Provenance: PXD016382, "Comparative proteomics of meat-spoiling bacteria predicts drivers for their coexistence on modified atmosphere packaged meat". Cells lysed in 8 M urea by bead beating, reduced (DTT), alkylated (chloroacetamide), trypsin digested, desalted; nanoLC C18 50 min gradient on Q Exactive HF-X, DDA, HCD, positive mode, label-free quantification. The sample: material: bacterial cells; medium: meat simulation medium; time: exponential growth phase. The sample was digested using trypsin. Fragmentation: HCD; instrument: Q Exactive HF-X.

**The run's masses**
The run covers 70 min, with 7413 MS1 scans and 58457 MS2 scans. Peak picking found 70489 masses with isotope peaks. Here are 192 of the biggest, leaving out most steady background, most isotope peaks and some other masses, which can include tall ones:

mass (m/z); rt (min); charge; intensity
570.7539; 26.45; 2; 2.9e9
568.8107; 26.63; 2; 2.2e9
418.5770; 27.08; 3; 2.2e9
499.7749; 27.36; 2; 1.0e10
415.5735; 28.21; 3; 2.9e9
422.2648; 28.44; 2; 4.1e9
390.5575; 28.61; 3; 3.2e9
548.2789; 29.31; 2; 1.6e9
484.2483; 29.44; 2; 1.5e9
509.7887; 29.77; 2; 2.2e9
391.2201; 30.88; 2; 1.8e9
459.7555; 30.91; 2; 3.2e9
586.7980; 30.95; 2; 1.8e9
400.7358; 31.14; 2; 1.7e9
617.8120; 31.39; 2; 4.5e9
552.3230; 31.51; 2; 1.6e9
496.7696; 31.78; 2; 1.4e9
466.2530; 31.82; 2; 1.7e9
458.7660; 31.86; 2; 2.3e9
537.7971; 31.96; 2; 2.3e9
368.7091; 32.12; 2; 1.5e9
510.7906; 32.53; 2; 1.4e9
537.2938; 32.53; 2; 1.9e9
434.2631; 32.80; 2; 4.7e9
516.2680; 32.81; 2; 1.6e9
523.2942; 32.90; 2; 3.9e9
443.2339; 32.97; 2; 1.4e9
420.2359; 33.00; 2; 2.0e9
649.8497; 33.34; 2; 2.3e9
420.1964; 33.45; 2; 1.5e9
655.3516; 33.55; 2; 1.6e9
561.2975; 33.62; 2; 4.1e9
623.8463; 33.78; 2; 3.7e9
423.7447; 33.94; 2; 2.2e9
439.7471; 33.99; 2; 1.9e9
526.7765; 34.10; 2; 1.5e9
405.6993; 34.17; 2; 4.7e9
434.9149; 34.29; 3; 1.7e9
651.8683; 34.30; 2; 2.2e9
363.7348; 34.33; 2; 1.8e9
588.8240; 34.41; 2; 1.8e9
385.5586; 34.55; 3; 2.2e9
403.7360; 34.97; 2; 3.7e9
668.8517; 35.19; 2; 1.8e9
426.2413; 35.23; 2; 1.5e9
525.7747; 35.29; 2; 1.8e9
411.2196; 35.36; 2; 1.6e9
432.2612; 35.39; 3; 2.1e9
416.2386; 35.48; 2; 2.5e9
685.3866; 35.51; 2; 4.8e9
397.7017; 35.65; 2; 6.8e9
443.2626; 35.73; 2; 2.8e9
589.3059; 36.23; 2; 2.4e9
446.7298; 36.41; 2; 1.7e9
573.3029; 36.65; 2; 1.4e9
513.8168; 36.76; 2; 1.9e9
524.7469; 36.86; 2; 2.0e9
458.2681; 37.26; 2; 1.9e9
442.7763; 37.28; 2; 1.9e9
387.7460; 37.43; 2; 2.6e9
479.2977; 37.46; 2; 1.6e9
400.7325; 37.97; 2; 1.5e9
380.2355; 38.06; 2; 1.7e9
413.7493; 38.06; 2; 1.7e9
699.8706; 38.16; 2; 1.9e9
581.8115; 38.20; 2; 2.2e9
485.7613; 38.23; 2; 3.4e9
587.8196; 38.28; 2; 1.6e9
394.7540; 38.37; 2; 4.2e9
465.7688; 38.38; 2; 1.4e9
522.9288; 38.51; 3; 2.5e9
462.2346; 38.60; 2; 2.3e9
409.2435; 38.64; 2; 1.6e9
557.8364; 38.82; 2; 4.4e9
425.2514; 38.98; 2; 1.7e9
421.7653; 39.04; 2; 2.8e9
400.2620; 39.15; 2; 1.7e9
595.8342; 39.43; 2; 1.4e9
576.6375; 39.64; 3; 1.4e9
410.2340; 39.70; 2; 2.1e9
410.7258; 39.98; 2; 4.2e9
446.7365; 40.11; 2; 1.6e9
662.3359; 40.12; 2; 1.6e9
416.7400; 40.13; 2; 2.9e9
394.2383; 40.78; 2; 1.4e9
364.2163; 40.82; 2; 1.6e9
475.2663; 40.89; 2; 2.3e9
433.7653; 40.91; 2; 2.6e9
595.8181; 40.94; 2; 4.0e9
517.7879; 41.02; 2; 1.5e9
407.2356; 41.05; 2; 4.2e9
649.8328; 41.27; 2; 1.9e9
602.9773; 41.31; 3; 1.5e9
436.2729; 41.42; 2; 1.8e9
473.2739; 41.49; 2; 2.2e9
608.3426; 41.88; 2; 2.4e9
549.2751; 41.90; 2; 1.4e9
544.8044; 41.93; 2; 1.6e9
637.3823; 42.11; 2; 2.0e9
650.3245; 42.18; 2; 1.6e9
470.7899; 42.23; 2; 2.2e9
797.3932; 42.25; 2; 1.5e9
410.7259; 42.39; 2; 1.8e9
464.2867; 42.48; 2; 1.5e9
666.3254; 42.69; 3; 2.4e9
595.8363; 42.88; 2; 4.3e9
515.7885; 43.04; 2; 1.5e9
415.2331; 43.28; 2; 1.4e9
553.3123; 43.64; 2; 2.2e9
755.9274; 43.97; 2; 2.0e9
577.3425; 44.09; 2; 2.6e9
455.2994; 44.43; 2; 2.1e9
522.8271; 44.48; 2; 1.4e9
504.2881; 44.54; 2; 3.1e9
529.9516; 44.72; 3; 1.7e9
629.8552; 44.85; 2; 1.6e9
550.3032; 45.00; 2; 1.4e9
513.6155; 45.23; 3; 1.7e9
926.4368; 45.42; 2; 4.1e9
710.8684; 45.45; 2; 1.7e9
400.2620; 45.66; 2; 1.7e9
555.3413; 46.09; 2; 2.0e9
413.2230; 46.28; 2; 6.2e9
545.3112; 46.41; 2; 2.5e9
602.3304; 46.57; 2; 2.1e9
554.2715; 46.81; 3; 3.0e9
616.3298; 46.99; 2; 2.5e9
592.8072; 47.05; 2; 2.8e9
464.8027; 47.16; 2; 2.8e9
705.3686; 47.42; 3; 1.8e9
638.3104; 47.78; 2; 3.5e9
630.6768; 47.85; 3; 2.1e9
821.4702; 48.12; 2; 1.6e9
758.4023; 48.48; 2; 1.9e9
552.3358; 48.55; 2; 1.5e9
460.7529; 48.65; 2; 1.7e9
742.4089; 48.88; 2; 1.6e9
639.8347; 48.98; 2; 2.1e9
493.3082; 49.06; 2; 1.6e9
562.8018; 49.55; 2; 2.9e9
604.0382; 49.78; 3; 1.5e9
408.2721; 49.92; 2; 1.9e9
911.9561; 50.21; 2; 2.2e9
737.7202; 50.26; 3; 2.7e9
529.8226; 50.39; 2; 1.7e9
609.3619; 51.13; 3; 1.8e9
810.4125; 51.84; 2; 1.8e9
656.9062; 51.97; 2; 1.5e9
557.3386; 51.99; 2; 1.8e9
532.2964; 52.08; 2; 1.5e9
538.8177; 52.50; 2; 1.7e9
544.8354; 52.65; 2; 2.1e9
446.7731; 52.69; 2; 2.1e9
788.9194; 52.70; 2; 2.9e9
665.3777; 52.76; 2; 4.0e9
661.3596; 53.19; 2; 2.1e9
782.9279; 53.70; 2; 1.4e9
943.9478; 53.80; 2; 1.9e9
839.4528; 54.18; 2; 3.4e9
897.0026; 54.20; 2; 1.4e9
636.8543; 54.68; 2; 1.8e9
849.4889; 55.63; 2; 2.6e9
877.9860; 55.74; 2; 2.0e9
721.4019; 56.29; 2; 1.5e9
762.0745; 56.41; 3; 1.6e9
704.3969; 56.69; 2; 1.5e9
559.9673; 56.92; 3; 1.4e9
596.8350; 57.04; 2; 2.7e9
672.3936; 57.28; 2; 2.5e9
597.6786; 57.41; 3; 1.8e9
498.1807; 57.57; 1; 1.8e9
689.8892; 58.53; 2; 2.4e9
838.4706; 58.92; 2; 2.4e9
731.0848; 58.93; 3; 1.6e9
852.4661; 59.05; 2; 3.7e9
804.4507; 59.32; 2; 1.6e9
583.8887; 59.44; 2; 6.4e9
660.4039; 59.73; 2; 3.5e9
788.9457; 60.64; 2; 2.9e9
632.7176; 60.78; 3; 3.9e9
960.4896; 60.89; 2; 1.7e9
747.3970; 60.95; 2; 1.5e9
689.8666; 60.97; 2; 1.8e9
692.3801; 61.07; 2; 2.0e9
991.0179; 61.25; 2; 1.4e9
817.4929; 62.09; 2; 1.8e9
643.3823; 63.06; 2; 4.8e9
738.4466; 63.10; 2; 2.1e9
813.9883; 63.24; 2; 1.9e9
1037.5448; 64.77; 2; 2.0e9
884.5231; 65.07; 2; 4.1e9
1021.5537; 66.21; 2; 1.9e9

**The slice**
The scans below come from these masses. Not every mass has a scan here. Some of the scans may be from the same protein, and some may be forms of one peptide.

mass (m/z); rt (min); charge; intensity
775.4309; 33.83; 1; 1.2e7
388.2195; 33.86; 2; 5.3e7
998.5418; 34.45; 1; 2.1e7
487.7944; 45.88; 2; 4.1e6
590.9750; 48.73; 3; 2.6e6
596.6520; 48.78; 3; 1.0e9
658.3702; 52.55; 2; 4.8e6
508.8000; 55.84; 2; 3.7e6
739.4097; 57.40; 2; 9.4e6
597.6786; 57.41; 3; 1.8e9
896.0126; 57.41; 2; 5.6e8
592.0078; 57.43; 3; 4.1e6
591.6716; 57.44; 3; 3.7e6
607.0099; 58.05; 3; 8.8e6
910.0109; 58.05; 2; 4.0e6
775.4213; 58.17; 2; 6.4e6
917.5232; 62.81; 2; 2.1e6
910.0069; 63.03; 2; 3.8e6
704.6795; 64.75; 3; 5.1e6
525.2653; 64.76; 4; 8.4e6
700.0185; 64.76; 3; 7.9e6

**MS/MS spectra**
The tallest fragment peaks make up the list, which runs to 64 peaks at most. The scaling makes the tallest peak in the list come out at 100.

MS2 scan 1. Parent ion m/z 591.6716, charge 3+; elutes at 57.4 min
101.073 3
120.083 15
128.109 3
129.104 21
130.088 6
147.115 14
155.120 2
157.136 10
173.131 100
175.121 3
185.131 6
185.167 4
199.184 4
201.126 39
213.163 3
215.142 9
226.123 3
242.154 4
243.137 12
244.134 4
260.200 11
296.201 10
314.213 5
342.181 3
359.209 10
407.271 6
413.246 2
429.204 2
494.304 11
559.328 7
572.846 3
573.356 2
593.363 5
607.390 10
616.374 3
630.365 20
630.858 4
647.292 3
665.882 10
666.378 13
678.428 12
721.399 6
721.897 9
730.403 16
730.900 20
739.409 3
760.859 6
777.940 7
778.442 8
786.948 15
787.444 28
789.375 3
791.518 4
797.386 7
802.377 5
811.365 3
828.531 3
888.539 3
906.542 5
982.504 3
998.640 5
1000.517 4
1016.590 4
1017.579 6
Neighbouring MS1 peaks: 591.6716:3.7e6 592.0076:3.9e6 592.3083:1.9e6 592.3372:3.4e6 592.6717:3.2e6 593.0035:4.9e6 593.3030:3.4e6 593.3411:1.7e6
Call: SLLEAD[-18.0106]KQDLALSFLK
Estimated confidence: likely, 80%
Runners-up: SLLEADKQD[-18.0106]LALSFLK (unlikely, 5%)
The site of the modification is ambiguous.
Source protein: Phosphoglycerate kinase (pgk, A0A1D2KJJ8)
Ions assigned for the leading candidate:
147.12 → y1
260.20 → y2
407.27 → y3
494.30 → y4
607.39 → y5
678.43 → y6
791.52 → y7
906.54 → y8
630.37 → y11^2
665.88 → y12^2
730.40 → y13^2
786.95 → y14^2
201.13 → b2
314.21 → b3
739.41 → b7
982.50 → b9
129.10 → y1-H2O
130.09 → y1-NH3
888.54 → y8-H2O
1016.59 → y9-H2O
1017.58 → y9-NH3
572.85 → y10-H2O^2
721.90 → y13-NH3^2
777.94 → y14-H2O^2
296.20 → b3-H2O
721.40 → b7-H2O
173.13 → a2
157.14 → int LA-CO
185.13 → int LA
215.14 → int LE-CO
226.12 → int D[-18.0106]K
243.14 → int LE
413.25 → int DLAL
101.07 → imm. Q
120.08 → imm. F
666.38 → y12^2 M+1
730.90 → y13^2 M+1
778.44 → y14-H2O^2 M+1
787.44 → y14^2 M+1

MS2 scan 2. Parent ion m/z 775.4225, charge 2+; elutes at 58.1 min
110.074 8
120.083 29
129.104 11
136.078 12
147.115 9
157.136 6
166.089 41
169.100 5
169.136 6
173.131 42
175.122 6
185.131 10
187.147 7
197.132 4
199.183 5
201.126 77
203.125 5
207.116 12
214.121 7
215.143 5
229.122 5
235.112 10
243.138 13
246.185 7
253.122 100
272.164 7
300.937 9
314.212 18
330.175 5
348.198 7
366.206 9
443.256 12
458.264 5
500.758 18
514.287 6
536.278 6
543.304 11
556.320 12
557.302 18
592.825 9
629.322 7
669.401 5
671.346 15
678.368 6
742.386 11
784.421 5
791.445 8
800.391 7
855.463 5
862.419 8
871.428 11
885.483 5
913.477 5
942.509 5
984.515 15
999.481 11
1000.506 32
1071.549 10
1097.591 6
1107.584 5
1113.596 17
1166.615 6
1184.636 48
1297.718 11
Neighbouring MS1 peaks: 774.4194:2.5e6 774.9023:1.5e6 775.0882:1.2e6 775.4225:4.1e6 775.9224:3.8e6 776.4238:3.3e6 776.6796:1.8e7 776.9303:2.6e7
Call: SLLEADKQDLALSF
Estimated confidence: confident, 99%
Source protein: Phosphoglycerate kinase (pgk, A0A1D2KJJ8)
Ions assigned:
166.09 → y1
253.12 → y2
366.21 → y3
1107.58 → y10
201.13 → b2
314.21 → b3
443.26 → b4
629.32 → b6
885.48 → b8
1000.51 → b9
500.76 → b9^2
1113.60 → b10
557.30 → b10^2
1184.64 → b11
592.83 → b11^2
1297.72 → b12
235.11 → y2-H2O
348.20 → y3-H2O
1166.62 → b11-H2O
173.13 → a2
157.14 → int LA-CO
185.13 → int LA
215.14 → int LE-CO
229.12 → int DL
243.14 → int LE
272.16 → int ALS
120.08 → imm. F

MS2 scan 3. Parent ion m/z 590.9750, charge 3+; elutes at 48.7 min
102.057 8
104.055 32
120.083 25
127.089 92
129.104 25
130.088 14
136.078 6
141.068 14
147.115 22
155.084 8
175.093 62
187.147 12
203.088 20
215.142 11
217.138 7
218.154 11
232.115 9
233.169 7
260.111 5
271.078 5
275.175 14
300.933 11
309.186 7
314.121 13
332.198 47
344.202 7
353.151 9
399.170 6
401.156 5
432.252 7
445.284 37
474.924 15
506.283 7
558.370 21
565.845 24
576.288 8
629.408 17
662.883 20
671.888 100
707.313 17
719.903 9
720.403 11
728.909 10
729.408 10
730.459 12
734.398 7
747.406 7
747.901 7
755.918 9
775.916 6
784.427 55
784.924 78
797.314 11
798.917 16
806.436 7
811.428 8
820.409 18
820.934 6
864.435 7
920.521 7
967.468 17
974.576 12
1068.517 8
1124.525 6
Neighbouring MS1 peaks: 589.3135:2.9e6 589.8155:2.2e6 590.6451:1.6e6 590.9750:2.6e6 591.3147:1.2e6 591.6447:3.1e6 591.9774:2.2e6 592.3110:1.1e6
Call: AMEN[-17.0265]PDRPFTAIIGGAK
Estimated confidence: likely, 75%
Source protein: Phosphoglycerate kinase (pgk, A0A1D2KJJ8), if the peptide is right
Ions assigned:
147.12 → y1
218.15 → y2
275.18 → y3
332.20 → y4
445.28 → y5
558.37 → y6
629.41 → y7
730.46 → y8
974.58 → y10
565.85 → y11^2
671.89 → y13^2
720.40 → y14^2
784.92 → y15^2
203.09 → b2
399.17 → b7^2
129.10 → y1-H2O
130.09 → y1-NH3
662.88 → y13-H2O^2
775.92 → y15-H2O^2
314.12 → b3-H2O
175.09 → a2
102.06 → imm. E
104.06 → imm. M
120.08 → imm. F

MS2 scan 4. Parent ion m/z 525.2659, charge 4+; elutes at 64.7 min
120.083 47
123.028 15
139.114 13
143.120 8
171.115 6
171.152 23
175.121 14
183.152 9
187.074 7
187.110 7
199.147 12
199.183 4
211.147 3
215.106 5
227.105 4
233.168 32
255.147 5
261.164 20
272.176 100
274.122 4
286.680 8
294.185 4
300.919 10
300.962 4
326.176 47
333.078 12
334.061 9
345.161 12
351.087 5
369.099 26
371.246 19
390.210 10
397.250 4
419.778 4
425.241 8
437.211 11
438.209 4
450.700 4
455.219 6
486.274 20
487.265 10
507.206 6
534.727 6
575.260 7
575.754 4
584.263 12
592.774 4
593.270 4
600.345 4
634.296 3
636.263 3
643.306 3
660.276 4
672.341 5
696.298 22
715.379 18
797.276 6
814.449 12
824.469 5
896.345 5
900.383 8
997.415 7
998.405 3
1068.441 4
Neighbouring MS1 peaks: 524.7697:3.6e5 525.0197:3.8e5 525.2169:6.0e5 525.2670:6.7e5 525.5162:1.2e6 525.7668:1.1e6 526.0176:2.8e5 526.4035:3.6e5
Call: FLEPIDVVVADGFGEDVPR + an aluminium ion in place of three protons (+23.958 Da) (site open)
Estimated confidence: probable, 90%
Source protein: Phosphoglycerate kinase (pgk, A0A1D2KJJ8)
Ions assigned:
175.12 → y1
272.18 → y2
371.25 → y3
486.27 → y4
696.30 → y6
900.38 → y8
450.70 → y8^2
593.27 → y11^2
261.16 → b2
390.21 → b3
487.27 → b4
600.35 → b5
715.38 → b6
814.45 → b7
255.15 → y2-NH3
997.42 → y9-H2O
998.41 → y9-NH3
1068.44 → y10-H2O
534.73 → y10-H2O^2
584.26 → y11-H2O^2
634.30 → y12-NH3^2
233.17 → a2
143.12 → int VA-CO
171.12 → int VA
171.15 → int VV-CO
183.15 → int PI-CO
187.07 → int AD
187.11 → int DV-CO
199.15 → int VV
211.15 → int PI
215.11 → int DV
227.11 → int EP
326.18 → int PID
455.22 → int EPID
120.08 → imm. F

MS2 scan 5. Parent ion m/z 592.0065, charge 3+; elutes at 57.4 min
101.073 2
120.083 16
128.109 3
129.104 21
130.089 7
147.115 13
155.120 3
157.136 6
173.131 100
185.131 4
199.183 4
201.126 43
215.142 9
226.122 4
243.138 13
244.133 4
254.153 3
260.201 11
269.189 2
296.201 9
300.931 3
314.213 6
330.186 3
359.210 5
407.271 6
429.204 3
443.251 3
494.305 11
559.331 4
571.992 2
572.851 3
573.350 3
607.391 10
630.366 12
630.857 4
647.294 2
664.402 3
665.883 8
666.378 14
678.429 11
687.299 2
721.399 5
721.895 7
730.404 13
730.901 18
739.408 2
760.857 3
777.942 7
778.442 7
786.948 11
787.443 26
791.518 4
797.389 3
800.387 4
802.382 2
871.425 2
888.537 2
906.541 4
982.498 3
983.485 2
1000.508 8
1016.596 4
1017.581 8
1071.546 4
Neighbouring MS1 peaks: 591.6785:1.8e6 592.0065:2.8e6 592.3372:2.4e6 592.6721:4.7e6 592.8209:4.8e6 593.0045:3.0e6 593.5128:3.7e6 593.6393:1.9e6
Call: SLLEADKQ[-17.0265]DLALSFLK
Estimated confidence: possible, 40%
Source protein: Phosphoglycerate kinase (pgk, A0A1D2KJJ8), if the peptide is right
Ions assigned:
147.12 → y1
260.20 → y2
407.27 → y3
494.31 → y4
607.39 → y5
678.43 → y6
791.52 → y7
906.54 → y8
1017.58 → y9
630.86 → y11^2
666.38 → y12^2
730.90 → y13^2
787.44 → y14^2
201.13 → b2
314.21 → b3
983.49 → b9
129.10 → y1-H2O
130.09 → y1-NH3
888.54 → y8-H2O
721.90 → y13-H2O^2
296.20 → b3-H2O
739.41 → b7-H2O
173.13 → a2
157.14 → int LA-CO
185.13 → int LA
215.14 → int LE-CO
243.14 → int LE
244.13 → int DK
429.20 → int LEAD
120.08 → imm. F

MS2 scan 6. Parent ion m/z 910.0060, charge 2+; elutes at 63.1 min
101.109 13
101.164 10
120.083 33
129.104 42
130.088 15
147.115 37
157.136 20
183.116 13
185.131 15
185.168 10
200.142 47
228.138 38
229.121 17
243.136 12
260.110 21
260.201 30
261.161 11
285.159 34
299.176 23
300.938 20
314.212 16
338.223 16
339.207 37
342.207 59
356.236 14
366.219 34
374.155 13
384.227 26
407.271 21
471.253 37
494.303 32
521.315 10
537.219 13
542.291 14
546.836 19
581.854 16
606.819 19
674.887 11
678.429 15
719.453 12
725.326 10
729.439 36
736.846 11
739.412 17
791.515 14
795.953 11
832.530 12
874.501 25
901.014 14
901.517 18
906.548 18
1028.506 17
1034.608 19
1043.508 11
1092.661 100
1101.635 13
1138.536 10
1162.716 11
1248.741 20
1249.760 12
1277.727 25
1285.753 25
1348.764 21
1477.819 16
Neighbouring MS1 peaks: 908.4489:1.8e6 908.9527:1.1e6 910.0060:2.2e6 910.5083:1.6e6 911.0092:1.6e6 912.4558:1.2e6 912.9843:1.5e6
Call: [+27.9949]-SLLEADKQDLALSFLK
Estimated confidence: likely, 70%
Runners-up: S[+27.9949]LLEADKQDLALSFLK (unlikely, 15%)
The site of the modification is ambiguous.
Source protein: Phosphoglycerate kinase (pgk, A0A1D2KJJ8)
Ions assigned for the leading candidate:
147.12 → y1
260.20 → y2
407.27 → y3
494.30 → y4
678.43 → y6
791.52 → y7
906.55 → y8
1034.61 → y9
581.85 → y10^2
1277.73 → y11
1348.76 → y12
674.89 → y12^2
1477.82 → y13
739.41 → y13^2
795.95 → y14^2
229.12 → b2
342.21 → b3
471.25 → b4
542.29 → b5
1028.51 → b9
606.82 → b11^2
129.10 → y1-H2O
130.09 → y1-NH3
314.21 → a3
101.11 → imm. K
120.08 → imm. F

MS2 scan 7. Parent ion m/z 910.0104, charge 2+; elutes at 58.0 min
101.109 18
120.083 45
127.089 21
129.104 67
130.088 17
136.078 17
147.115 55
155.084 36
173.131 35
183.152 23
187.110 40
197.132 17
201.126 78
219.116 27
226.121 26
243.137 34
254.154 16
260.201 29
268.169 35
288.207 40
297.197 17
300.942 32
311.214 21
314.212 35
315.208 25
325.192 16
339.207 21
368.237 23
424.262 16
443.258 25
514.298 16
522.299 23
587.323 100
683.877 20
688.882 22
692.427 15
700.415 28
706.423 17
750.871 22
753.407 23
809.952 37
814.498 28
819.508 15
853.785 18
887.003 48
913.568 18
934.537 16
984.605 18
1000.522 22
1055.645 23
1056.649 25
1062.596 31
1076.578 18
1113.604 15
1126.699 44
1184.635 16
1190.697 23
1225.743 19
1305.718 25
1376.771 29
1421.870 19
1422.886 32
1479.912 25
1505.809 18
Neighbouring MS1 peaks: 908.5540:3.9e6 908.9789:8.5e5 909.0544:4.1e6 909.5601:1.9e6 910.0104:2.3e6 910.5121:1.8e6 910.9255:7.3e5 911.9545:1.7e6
Against scan 2, the neutral mass is about 269.18 Da heavier. Recurring here: scan 2's b2, b3, b4, b10 and b11. Moved by the same mass: scan 2's y2 to 522.30 (y4 here), y10 to 1376.77 (y12 here).
Call: SLLEADKQDLALS[+27.9949]FLK
Estimated confidence: probable, 90%
Source protein: Phosphoglycerate kinase (pgk, A0A1D2KJJ8)
Ions assigned:
147.12 → y1
260.20 → y2
522.30 → y4
706.42 → y6
819.51 → y7
934.54 → y8
1062.60 → y9
1190.70 → y10
1305.72 → y11
1376.77 → y12
688.88 → y12^2
1505.81 → y13
753.41 → y13^2
809.95 → y14^2
201.13 → b2
314.21 → b3
443.26 → b4
514.30 → b5
1113.60 → b10
1184.64 → b11
129.10 → y1-H2O
130.09 → y1-NH3
173.13 → a2
101.11 → imm. K
120.08 → imm. F

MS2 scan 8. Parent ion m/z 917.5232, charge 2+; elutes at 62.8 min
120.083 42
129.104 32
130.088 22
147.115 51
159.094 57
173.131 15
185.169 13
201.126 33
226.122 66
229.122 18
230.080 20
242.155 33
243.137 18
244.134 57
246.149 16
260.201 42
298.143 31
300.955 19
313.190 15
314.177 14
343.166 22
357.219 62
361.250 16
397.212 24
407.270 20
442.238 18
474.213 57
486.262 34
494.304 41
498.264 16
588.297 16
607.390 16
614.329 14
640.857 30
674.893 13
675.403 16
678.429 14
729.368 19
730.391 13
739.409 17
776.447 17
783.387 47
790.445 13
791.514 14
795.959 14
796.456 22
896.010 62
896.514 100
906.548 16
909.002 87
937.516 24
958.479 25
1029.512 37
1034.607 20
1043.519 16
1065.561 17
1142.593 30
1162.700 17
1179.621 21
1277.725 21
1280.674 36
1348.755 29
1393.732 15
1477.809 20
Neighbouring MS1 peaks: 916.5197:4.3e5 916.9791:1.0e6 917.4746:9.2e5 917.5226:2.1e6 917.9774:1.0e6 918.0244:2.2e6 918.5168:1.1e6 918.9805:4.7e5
Call: [+43.0058]-SLLEADKQDLALSFLK
Estimated confidence: probable, 90%
Source protein: Phosphoglycerate kinase (pgk, A0A1D2KJJ8)
Ions assigned:
147.12 → y1
260.20 → y2
407.27 → y3
494.30 → y4
607.39 → y5
678.43 → y6
791.51 → y7
906.55 → y8
1034.61 → y9
1162.70 → y10
1277.73 → y11
1348.76 → y12
674.89 → y12^2
1477.81 → y13
739.41 → y13^2
795.96 → y14^2
244.13 → b2
357.22 → b3
486.26 → b4
1043.52 → b9
614.33 → b11^2
129.10 → y1-H2O
130.09 → y1-NH3
226.12 → b2-H2O
909.00 → precursor-NH3^2
173.13 → int LS-CO
201.13 → int LS
229.12 → int DL
243.14 → int LE
314.18 → int LEA
120.08 → imm. F
796.46 → y14^2 M+1

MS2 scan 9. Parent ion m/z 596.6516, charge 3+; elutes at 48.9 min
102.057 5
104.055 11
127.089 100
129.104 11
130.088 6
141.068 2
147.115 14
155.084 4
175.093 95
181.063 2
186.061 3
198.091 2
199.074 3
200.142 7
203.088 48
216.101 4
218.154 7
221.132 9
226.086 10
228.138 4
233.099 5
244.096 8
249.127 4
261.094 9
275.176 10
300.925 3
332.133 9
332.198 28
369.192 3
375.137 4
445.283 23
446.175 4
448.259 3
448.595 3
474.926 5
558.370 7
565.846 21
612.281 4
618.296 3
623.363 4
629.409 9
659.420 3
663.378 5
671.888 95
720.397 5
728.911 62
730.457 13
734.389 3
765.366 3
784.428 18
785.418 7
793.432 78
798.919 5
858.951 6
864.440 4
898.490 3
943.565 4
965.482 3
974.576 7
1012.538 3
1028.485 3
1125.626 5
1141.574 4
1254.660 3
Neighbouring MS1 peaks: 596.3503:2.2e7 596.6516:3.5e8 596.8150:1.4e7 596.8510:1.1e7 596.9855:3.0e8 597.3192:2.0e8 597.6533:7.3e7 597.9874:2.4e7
Call: AMENPDRPFTAIIGGAK
Estimated confidence: confident, 99%
Source protein: Phosphoglycerate kinase (pgk, A0A1D2KJJ8)
Ions assigned:
147.12 → y1
218.15 → y2
275.18 → y3
332.20 → y4
445.28 → y5
558.37 → y6
629.41 → y7
730.46 → y8
974.58 → y10
565.85 → y11^2
623.36 → y12^2
671.89 → y13^2
728.91 → y14^2
793.43 → y15^2
858.95 → y16^2
203.09 → b2
332.13 → b3
446.18 → b4
129.10 → y1-H2O
130.09 → y1-NH3
200.14 → y2-H2O
663.38 → y13-NH3^2
720.40 → y14-NH3^2
784.43 → y15-H2O^2
175.09 → a2
216.10 → int EN-CO
221.13 → int FT-CO
226.09 → int EN-H2O
228.14 → int IGG
233.10 → int ME-CO
244.10 → int EN
249.13 → int FT
261.09 → int ME
369.19 → int PDR
375.14 → int MEN
102.06 → imm. E
104.06 → imm. M

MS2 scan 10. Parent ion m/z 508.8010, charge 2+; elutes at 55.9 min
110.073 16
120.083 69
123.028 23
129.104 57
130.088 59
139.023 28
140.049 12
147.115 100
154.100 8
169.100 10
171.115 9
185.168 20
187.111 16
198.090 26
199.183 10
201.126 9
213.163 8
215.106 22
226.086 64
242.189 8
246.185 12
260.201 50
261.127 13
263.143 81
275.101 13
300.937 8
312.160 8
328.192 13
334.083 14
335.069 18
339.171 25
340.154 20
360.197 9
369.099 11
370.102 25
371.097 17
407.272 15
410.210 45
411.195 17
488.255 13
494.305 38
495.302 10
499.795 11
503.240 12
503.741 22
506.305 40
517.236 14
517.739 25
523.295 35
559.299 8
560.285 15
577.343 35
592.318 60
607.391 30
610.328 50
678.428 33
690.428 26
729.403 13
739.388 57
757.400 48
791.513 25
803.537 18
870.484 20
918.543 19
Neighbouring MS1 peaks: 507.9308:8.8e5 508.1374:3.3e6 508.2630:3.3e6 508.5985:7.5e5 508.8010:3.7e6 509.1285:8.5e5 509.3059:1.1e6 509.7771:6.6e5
Relative to scan 8, the neutral mass is about 817.44 Da lighter. The peaks in common include that scan's y1, y2, y3, y4, y5, y6 and y7.
Call: QD[-18.0106]LALSFLK
Estimated confidence: probable, 90%
Source protein: Phosphoglycerate kinase (pgk, A0A1D2KJJ8)
Ions assigned:
147.12 → y1
260.20 → y2
407.27 → y3
494.31 → y4
607.39 → y5
678.43 → y6
791.51 → y7
226.09 → b2
339.17 → b3
410.21 → b4
523.30 → b5
610.33 → b6
757.40 → b7
870.48 → b8
129.10 → y1-H2O
130.09 → y1-NH3
242.19 → y2-H2O
592.32 → b6-H2O
739.39 → b7-H2O
198.09 → a2
495.30 → a5
729.40 → a7
499.80 → precursor-H2O^2
201.13 → int LS
120.08 → imm. F

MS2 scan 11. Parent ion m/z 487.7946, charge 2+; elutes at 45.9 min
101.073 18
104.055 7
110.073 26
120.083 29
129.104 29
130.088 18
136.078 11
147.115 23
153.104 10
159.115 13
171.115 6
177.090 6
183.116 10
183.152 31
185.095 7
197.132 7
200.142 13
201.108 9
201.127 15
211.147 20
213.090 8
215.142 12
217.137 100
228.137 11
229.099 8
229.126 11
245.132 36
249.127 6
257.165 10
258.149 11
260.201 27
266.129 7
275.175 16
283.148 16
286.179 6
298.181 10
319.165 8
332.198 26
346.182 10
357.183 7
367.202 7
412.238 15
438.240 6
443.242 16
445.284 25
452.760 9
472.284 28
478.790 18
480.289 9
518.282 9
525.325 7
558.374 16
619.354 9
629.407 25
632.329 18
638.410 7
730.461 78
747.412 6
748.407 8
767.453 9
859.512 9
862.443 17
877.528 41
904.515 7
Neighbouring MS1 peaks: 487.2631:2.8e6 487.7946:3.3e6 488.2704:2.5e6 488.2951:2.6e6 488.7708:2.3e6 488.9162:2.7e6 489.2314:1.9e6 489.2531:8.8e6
Compared with scan 9, this peptide measures about 813.36 Da lighter. Recurring here: that scan's y1, y3, y4, y5, y6, y7 and y8.
Call: PFTAIIGGAK
Estimated confidence: confident, 99%
Source protein: Phosphoglycerate kinase (pgk, A0A1D2KJJ8)
Ions assigned:
147.12 → y1
275.18 → y3
332.20 → y4
445.28 → y5
558.37 → y6
629.41 → y7
730.46 → y8
877.53 → y9
245.13 → b2
346.18 → b3
129.10 → y1-H2O
130.09 → y1-NH3
200.14 → y2-H2O
201.13 → y2-NH3
257.17 → y3-H2O
258.15 → y3-NH3
859.51 → y9-H2O
217.14 → a2
478.79 → precursor-H2O^2
228.14 → int IGG
286.18 → int TAI
120.08 → imm. F

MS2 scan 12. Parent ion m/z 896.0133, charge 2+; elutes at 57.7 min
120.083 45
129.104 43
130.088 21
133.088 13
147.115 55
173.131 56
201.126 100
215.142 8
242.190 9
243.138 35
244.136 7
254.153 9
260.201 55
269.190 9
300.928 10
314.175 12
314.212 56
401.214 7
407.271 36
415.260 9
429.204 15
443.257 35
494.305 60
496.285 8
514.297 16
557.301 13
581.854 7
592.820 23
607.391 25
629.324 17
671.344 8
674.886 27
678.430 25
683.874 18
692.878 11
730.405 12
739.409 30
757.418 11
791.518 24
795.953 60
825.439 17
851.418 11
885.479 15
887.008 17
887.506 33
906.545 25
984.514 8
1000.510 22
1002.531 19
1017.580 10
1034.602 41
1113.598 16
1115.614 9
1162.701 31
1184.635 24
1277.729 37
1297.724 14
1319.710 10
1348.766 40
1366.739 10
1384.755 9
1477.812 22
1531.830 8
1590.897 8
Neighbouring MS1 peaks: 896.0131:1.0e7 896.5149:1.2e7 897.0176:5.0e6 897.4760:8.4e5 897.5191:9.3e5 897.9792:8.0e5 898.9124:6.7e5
Compared with scan 7, the neutral mass is about 27.99 Da lighter. The peaks in common include scan 7's b2, b3, b4, b5, b10, b11, y1 and y2. Moved by the same mass: that scan's y4 to 494.31, y6 to 678.43, y7 to 791.52, y8 to 906.55, y9 to 1034.60.
Call: SLLEADKQDLALSFLK
Estimated confidence: confident, 99%
Source protein: Phosphoglycerate kinase (pgk, A0A1D2KJJ8)
Ions assigned:
147.12 → y1
260.20 → y2
407.27 → y3
494.31 → y4
607.39 → y5
678.43 → y6
791.52 → y7
906.55 → y8
1034.60 → y9
1162.70 → y10
581.85 → y10^2
1277.73 → y11
1348.77 → y12
674.89 → y12^2
1477.81 → y13
739.41 → y13^2
1590.90 → y14
795.95 → y14^2
201.13 → b2
314.21 → b3
443.26 → b4
514.30 → b5
629.32 → b6
757.42 → b7
885.48 → b8
1000.51 → b9
1113.60 → b10
557.30 → b10^2
1184.64 → b11
592.82 → b11^2
1297.72 → b12
1384.76 → b13
692.88 → b13^2
1531.83 → b14
129.10 → y1-H2O
130.09 → y1-NH3
242.19 → y2-H2O
1017.58 → y9-NH3
730.41 → y13-H2O^2
496.29 → b5-H2O
1366.74 → b13-H2O
683.87 → b13-H2O^2
173.13 → a2
415.26 → a4
887.01 → precursor-H2O^2
887.51 → precursor-NH3^2
215.14 → int LE-CO
243.14 → int LE
314.18 → int LEA
429.20 → int LEAD
120.08 → imm. F

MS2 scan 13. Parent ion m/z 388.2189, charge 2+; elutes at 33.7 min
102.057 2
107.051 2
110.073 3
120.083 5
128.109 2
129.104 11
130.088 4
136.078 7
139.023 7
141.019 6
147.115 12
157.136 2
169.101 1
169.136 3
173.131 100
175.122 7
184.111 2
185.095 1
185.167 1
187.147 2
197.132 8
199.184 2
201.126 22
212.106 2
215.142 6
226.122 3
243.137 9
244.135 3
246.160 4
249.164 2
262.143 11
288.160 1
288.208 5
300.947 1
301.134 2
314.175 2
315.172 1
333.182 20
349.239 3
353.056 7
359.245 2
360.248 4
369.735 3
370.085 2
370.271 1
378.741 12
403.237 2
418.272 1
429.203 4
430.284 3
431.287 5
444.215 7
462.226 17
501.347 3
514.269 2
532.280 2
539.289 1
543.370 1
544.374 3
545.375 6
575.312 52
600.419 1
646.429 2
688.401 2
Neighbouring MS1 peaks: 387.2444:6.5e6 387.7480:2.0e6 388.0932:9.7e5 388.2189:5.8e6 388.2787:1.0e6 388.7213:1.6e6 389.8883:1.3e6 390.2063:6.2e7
Against scan 12, this peptide measures about 1015.59 Da lighter. Recurring here: that scan's b2 and y1. Moved by the same mass, divided by the ion's charge: that scan's y11 to 262.14 (y2 here), y12 to 333.18 (y3 here), y13 to 462.23 (y4 here), y14 to 575.31 (y5 here), y14^2 to 288.16 (y5^2 here).
Call: SLLEADK
Estimated confidence: confident, 99%
Source protein: Phosphoglycerate kinase (pgk, A0A1D2KJJ8)
Ions assigned:
147.12 → y1
262.14 → y2
333.18 → y3
462.23 → y4
575.31 → y5
288.16 → y5^2
688.40 → y6
201.13 → b2
129.10 → y1-H2O
130.09 → y1-NH3
244.14 → y2-H2O
315.17 → y3-H2O
444.22 → y4-H2O
173.13 → a2
215.14 → int LE-CO
243.14 → int LE
314.18 → int LEA
429.20 → int LEAD
102.06 → imm. E

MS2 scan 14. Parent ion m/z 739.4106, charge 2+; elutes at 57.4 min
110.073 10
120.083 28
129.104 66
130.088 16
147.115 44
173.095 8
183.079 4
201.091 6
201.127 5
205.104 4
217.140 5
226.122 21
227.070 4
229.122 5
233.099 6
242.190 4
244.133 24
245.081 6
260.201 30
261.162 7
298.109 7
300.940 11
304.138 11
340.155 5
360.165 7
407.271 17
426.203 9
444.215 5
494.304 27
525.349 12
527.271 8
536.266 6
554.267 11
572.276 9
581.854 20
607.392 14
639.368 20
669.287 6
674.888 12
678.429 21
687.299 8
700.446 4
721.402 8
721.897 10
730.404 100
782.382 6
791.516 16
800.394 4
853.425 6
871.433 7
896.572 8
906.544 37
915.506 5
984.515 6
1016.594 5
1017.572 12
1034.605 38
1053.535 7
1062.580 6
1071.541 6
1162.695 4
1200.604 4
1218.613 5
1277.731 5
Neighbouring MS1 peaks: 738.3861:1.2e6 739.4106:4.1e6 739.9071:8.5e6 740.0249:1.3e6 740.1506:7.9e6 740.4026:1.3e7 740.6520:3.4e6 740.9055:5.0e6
Relative to scan 12, this peptide measures about 313.21 Da lighter. The two peak together, so the shorter may have broken off the longer in the ion source. Shared peaks include scan 12's y6, y7, y8, y9, y10, y10^2, y11 and y12^2. Shifted by that mass: scan 12's b5 to 201.09 (b2 here), b7 to 444.22 (b4 here), b8 to 572.28 (b5 here), b9 to 687.30 (b6 here), b10 to 800.39 (b7 here).
Call: EADKQDLALSFLK
Estimated confidence: confident, 99%
Source protein: Phosphoglycerate kinase (pgk, A0A1D2KJJ8)
Ions assigned:
147.12 → y1
260.20 → y2
407.27 → y3
494.30 → y4
607.39 → y5
678.43 → y6
791.52 → y7
906.54 → y8
1034.61 → y9
1162.70 → y10
581.85 → y10^2
1277.73 → y11
639.37 → y11^2
674.89 → y12^2
201.09 → b2
444.22 → b4
572.28 → b5
687.30 → b6
800.39 → b7
871.43 → b8
984.52 → b9
1071.54 → b10
1218.61 → b11
129.10 → y1-H2O
130.09 → y1-NH3
242.19 → y2-H2O
1016.59 → y9-H2O
1017.57 → y9-NH3
183.08 → b2-H2O
298.11 → b3-H2O
426.20 → b4-H2O
554.27 → b5-H2O
782.38 → b7-H2O
853.43 → b8-H2O
1053.54 → b10-H2O
527.27 → b10-H2O^2
1200.60 → b11-H2O
173.10 → a2
730.40 → precursor-H2O^2
201.13 → int LS
229.12 → int DL
244.13 → int DK
261.16 → int FL
120.08 → imm. F

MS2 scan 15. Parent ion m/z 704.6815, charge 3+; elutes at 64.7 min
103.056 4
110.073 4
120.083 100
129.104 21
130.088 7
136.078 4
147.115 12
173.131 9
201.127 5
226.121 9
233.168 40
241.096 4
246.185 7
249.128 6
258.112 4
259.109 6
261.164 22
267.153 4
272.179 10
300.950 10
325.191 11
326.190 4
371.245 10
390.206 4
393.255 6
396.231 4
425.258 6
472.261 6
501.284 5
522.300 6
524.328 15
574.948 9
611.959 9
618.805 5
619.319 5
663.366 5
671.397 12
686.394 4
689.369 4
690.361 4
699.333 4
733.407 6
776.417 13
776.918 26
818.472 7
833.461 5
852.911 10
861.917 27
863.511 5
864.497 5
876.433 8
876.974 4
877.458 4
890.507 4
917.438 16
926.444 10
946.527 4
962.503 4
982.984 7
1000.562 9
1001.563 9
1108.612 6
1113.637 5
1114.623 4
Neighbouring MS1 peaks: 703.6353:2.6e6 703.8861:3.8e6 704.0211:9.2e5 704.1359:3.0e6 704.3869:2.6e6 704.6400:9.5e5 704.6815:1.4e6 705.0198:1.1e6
Call: FLEPIDVVVADGFGEDVPR, carrying a calcium ion in place of two protons (+37.947 Da) at an undetermined site
Estimated confidence: possible, 40%
Source protein: Phosphoglycerate kinase (pgk, A0A1D2KJJ8), if the peptide is right
Ions assigned:
272.18 → y2
371.25 → y3
876.43 → y8
699.33 → y13^2
861.92 → y16^2
574.95 → y16^3
926.44 → y17^2
982.98 → y18^2
261.16 → b2
390.21 → b3
852.91 → y16-H2O^2
917.44 → y17-H2O^2
233.17 → a2
120.08 → imm. F

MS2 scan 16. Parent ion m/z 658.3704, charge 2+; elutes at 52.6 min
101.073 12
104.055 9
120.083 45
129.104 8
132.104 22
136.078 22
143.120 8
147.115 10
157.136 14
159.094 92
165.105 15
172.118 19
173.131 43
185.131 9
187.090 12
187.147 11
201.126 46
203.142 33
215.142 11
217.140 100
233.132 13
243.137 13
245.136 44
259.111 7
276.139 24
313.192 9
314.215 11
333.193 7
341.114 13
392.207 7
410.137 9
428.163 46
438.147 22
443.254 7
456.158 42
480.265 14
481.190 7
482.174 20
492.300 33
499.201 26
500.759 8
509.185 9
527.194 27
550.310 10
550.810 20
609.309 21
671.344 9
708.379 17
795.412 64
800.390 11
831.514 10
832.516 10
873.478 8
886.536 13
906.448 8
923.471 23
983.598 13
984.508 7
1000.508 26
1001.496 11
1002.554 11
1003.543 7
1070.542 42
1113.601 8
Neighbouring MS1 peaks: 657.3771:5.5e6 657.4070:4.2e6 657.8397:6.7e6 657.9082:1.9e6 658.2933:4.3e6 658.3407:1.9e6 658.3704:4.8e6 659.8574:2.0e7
Compared with scan 2, this peptide measures about 234.10 Da lighter. The peaks in common include that scan's b2, b3, b4, b9, b9^2 and b10. Shifted by that mass: that scan's y3 to 132.10 (y1 here), y10 to 873.48 (y8 here).
Call: SLLEADKQDLAL
Estimated confidence: likely, 80%
Source protein: Phosphoglycerate kinase (pgk, A0A1D2KJJ8), if the peptide is right
Ions assigned:
132.10 → y1
203.14 → y2
873.48 → y8
201.13 → b2
314.22 → b3
443.25 → b4
1000.51 → b9
500.76 → b9^2
1113.60 → b10
185.13 → y2-H2O
984.51 → y9-H2O
173.13 → a2
101.07 → imm. Q

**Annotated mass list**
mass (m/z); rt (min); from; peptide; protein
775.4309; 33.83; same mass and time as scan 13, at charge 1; SLLEADK; pgk
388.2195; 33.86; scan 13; SLLEADK; pgk
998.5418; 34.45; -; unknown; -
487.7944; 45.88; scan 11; PFTAIIGGAK; pgk
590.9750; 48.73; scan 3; AMEN[-17.0265]PDRPFTAIIGGAK (uncertain); pgk, if the peptide is right
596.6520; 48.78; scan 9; AMENPDRPFTAIIGGAK; pgk
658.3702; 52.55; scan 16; SLLEADKQDLAL (uncertain); pgk, if the peptide is right
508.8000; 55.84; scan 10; QD[-18.0106]LALSFLK; pgk
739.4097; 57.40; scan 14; EADKQDLALSFLK; pgk
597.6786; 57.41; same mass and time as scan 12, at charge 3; SLLEADKQDLALSFLK; pgk
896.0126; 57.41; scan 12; SLLEADKQDLALSFLK; pgk
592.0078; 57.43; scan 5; SLLEADKQ[-17.0265]DLALSFLK (only a guess); pgk, if the peptide is right
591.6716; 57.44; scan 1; SLLEAD[-18.0106]KQDLALSFLK (site uncertain); pgk
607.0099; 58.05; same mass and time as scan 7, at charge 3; SLLEADKQDLALS[+27.9949]FLK; pgk
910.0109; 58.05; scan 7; SLLEADKQDLALS[+27.9949]FLK; pgk
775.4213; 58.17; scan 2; SLLEADKQDLALSF; pgk
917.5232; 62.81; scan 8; [+43.0058]-SLLEADKQDLALSFLK; pgk
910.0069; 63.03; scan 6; [+27.9949]-SLLEADKQDLALSFLK (site uncertain); pgk
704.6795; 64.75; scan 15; FLEPIDVVVADGFGEDVPR with a calcium ion in place of two protons (+37.947 Da); the site is not settled (only a guess); pgk, if the peptide is right
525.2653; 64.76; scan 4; FLEPIDVVVADGFGEDVPR with an aluminium ion in place of three protons (+23.958 Da); the site is not settled; pgk
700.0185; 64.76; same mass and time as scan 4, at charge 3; FLEPIDVVVADGFGEDVPR with an aluminium ion in place of three protons (+23.958 Da); the site is not settled; pgk

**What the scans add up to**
- Scans 1, 2, 4, 6, 7, 8, 9, 10, 11, 12, 13 and 14: 8 peptides of Phosphoglycerate kinase (pgk, A0A1D2KJJ8). These scans cover residues 181-197, 236-251 and 260-278 of its 393 residues. Scans 3, 5, 15 and 16 may belong here too.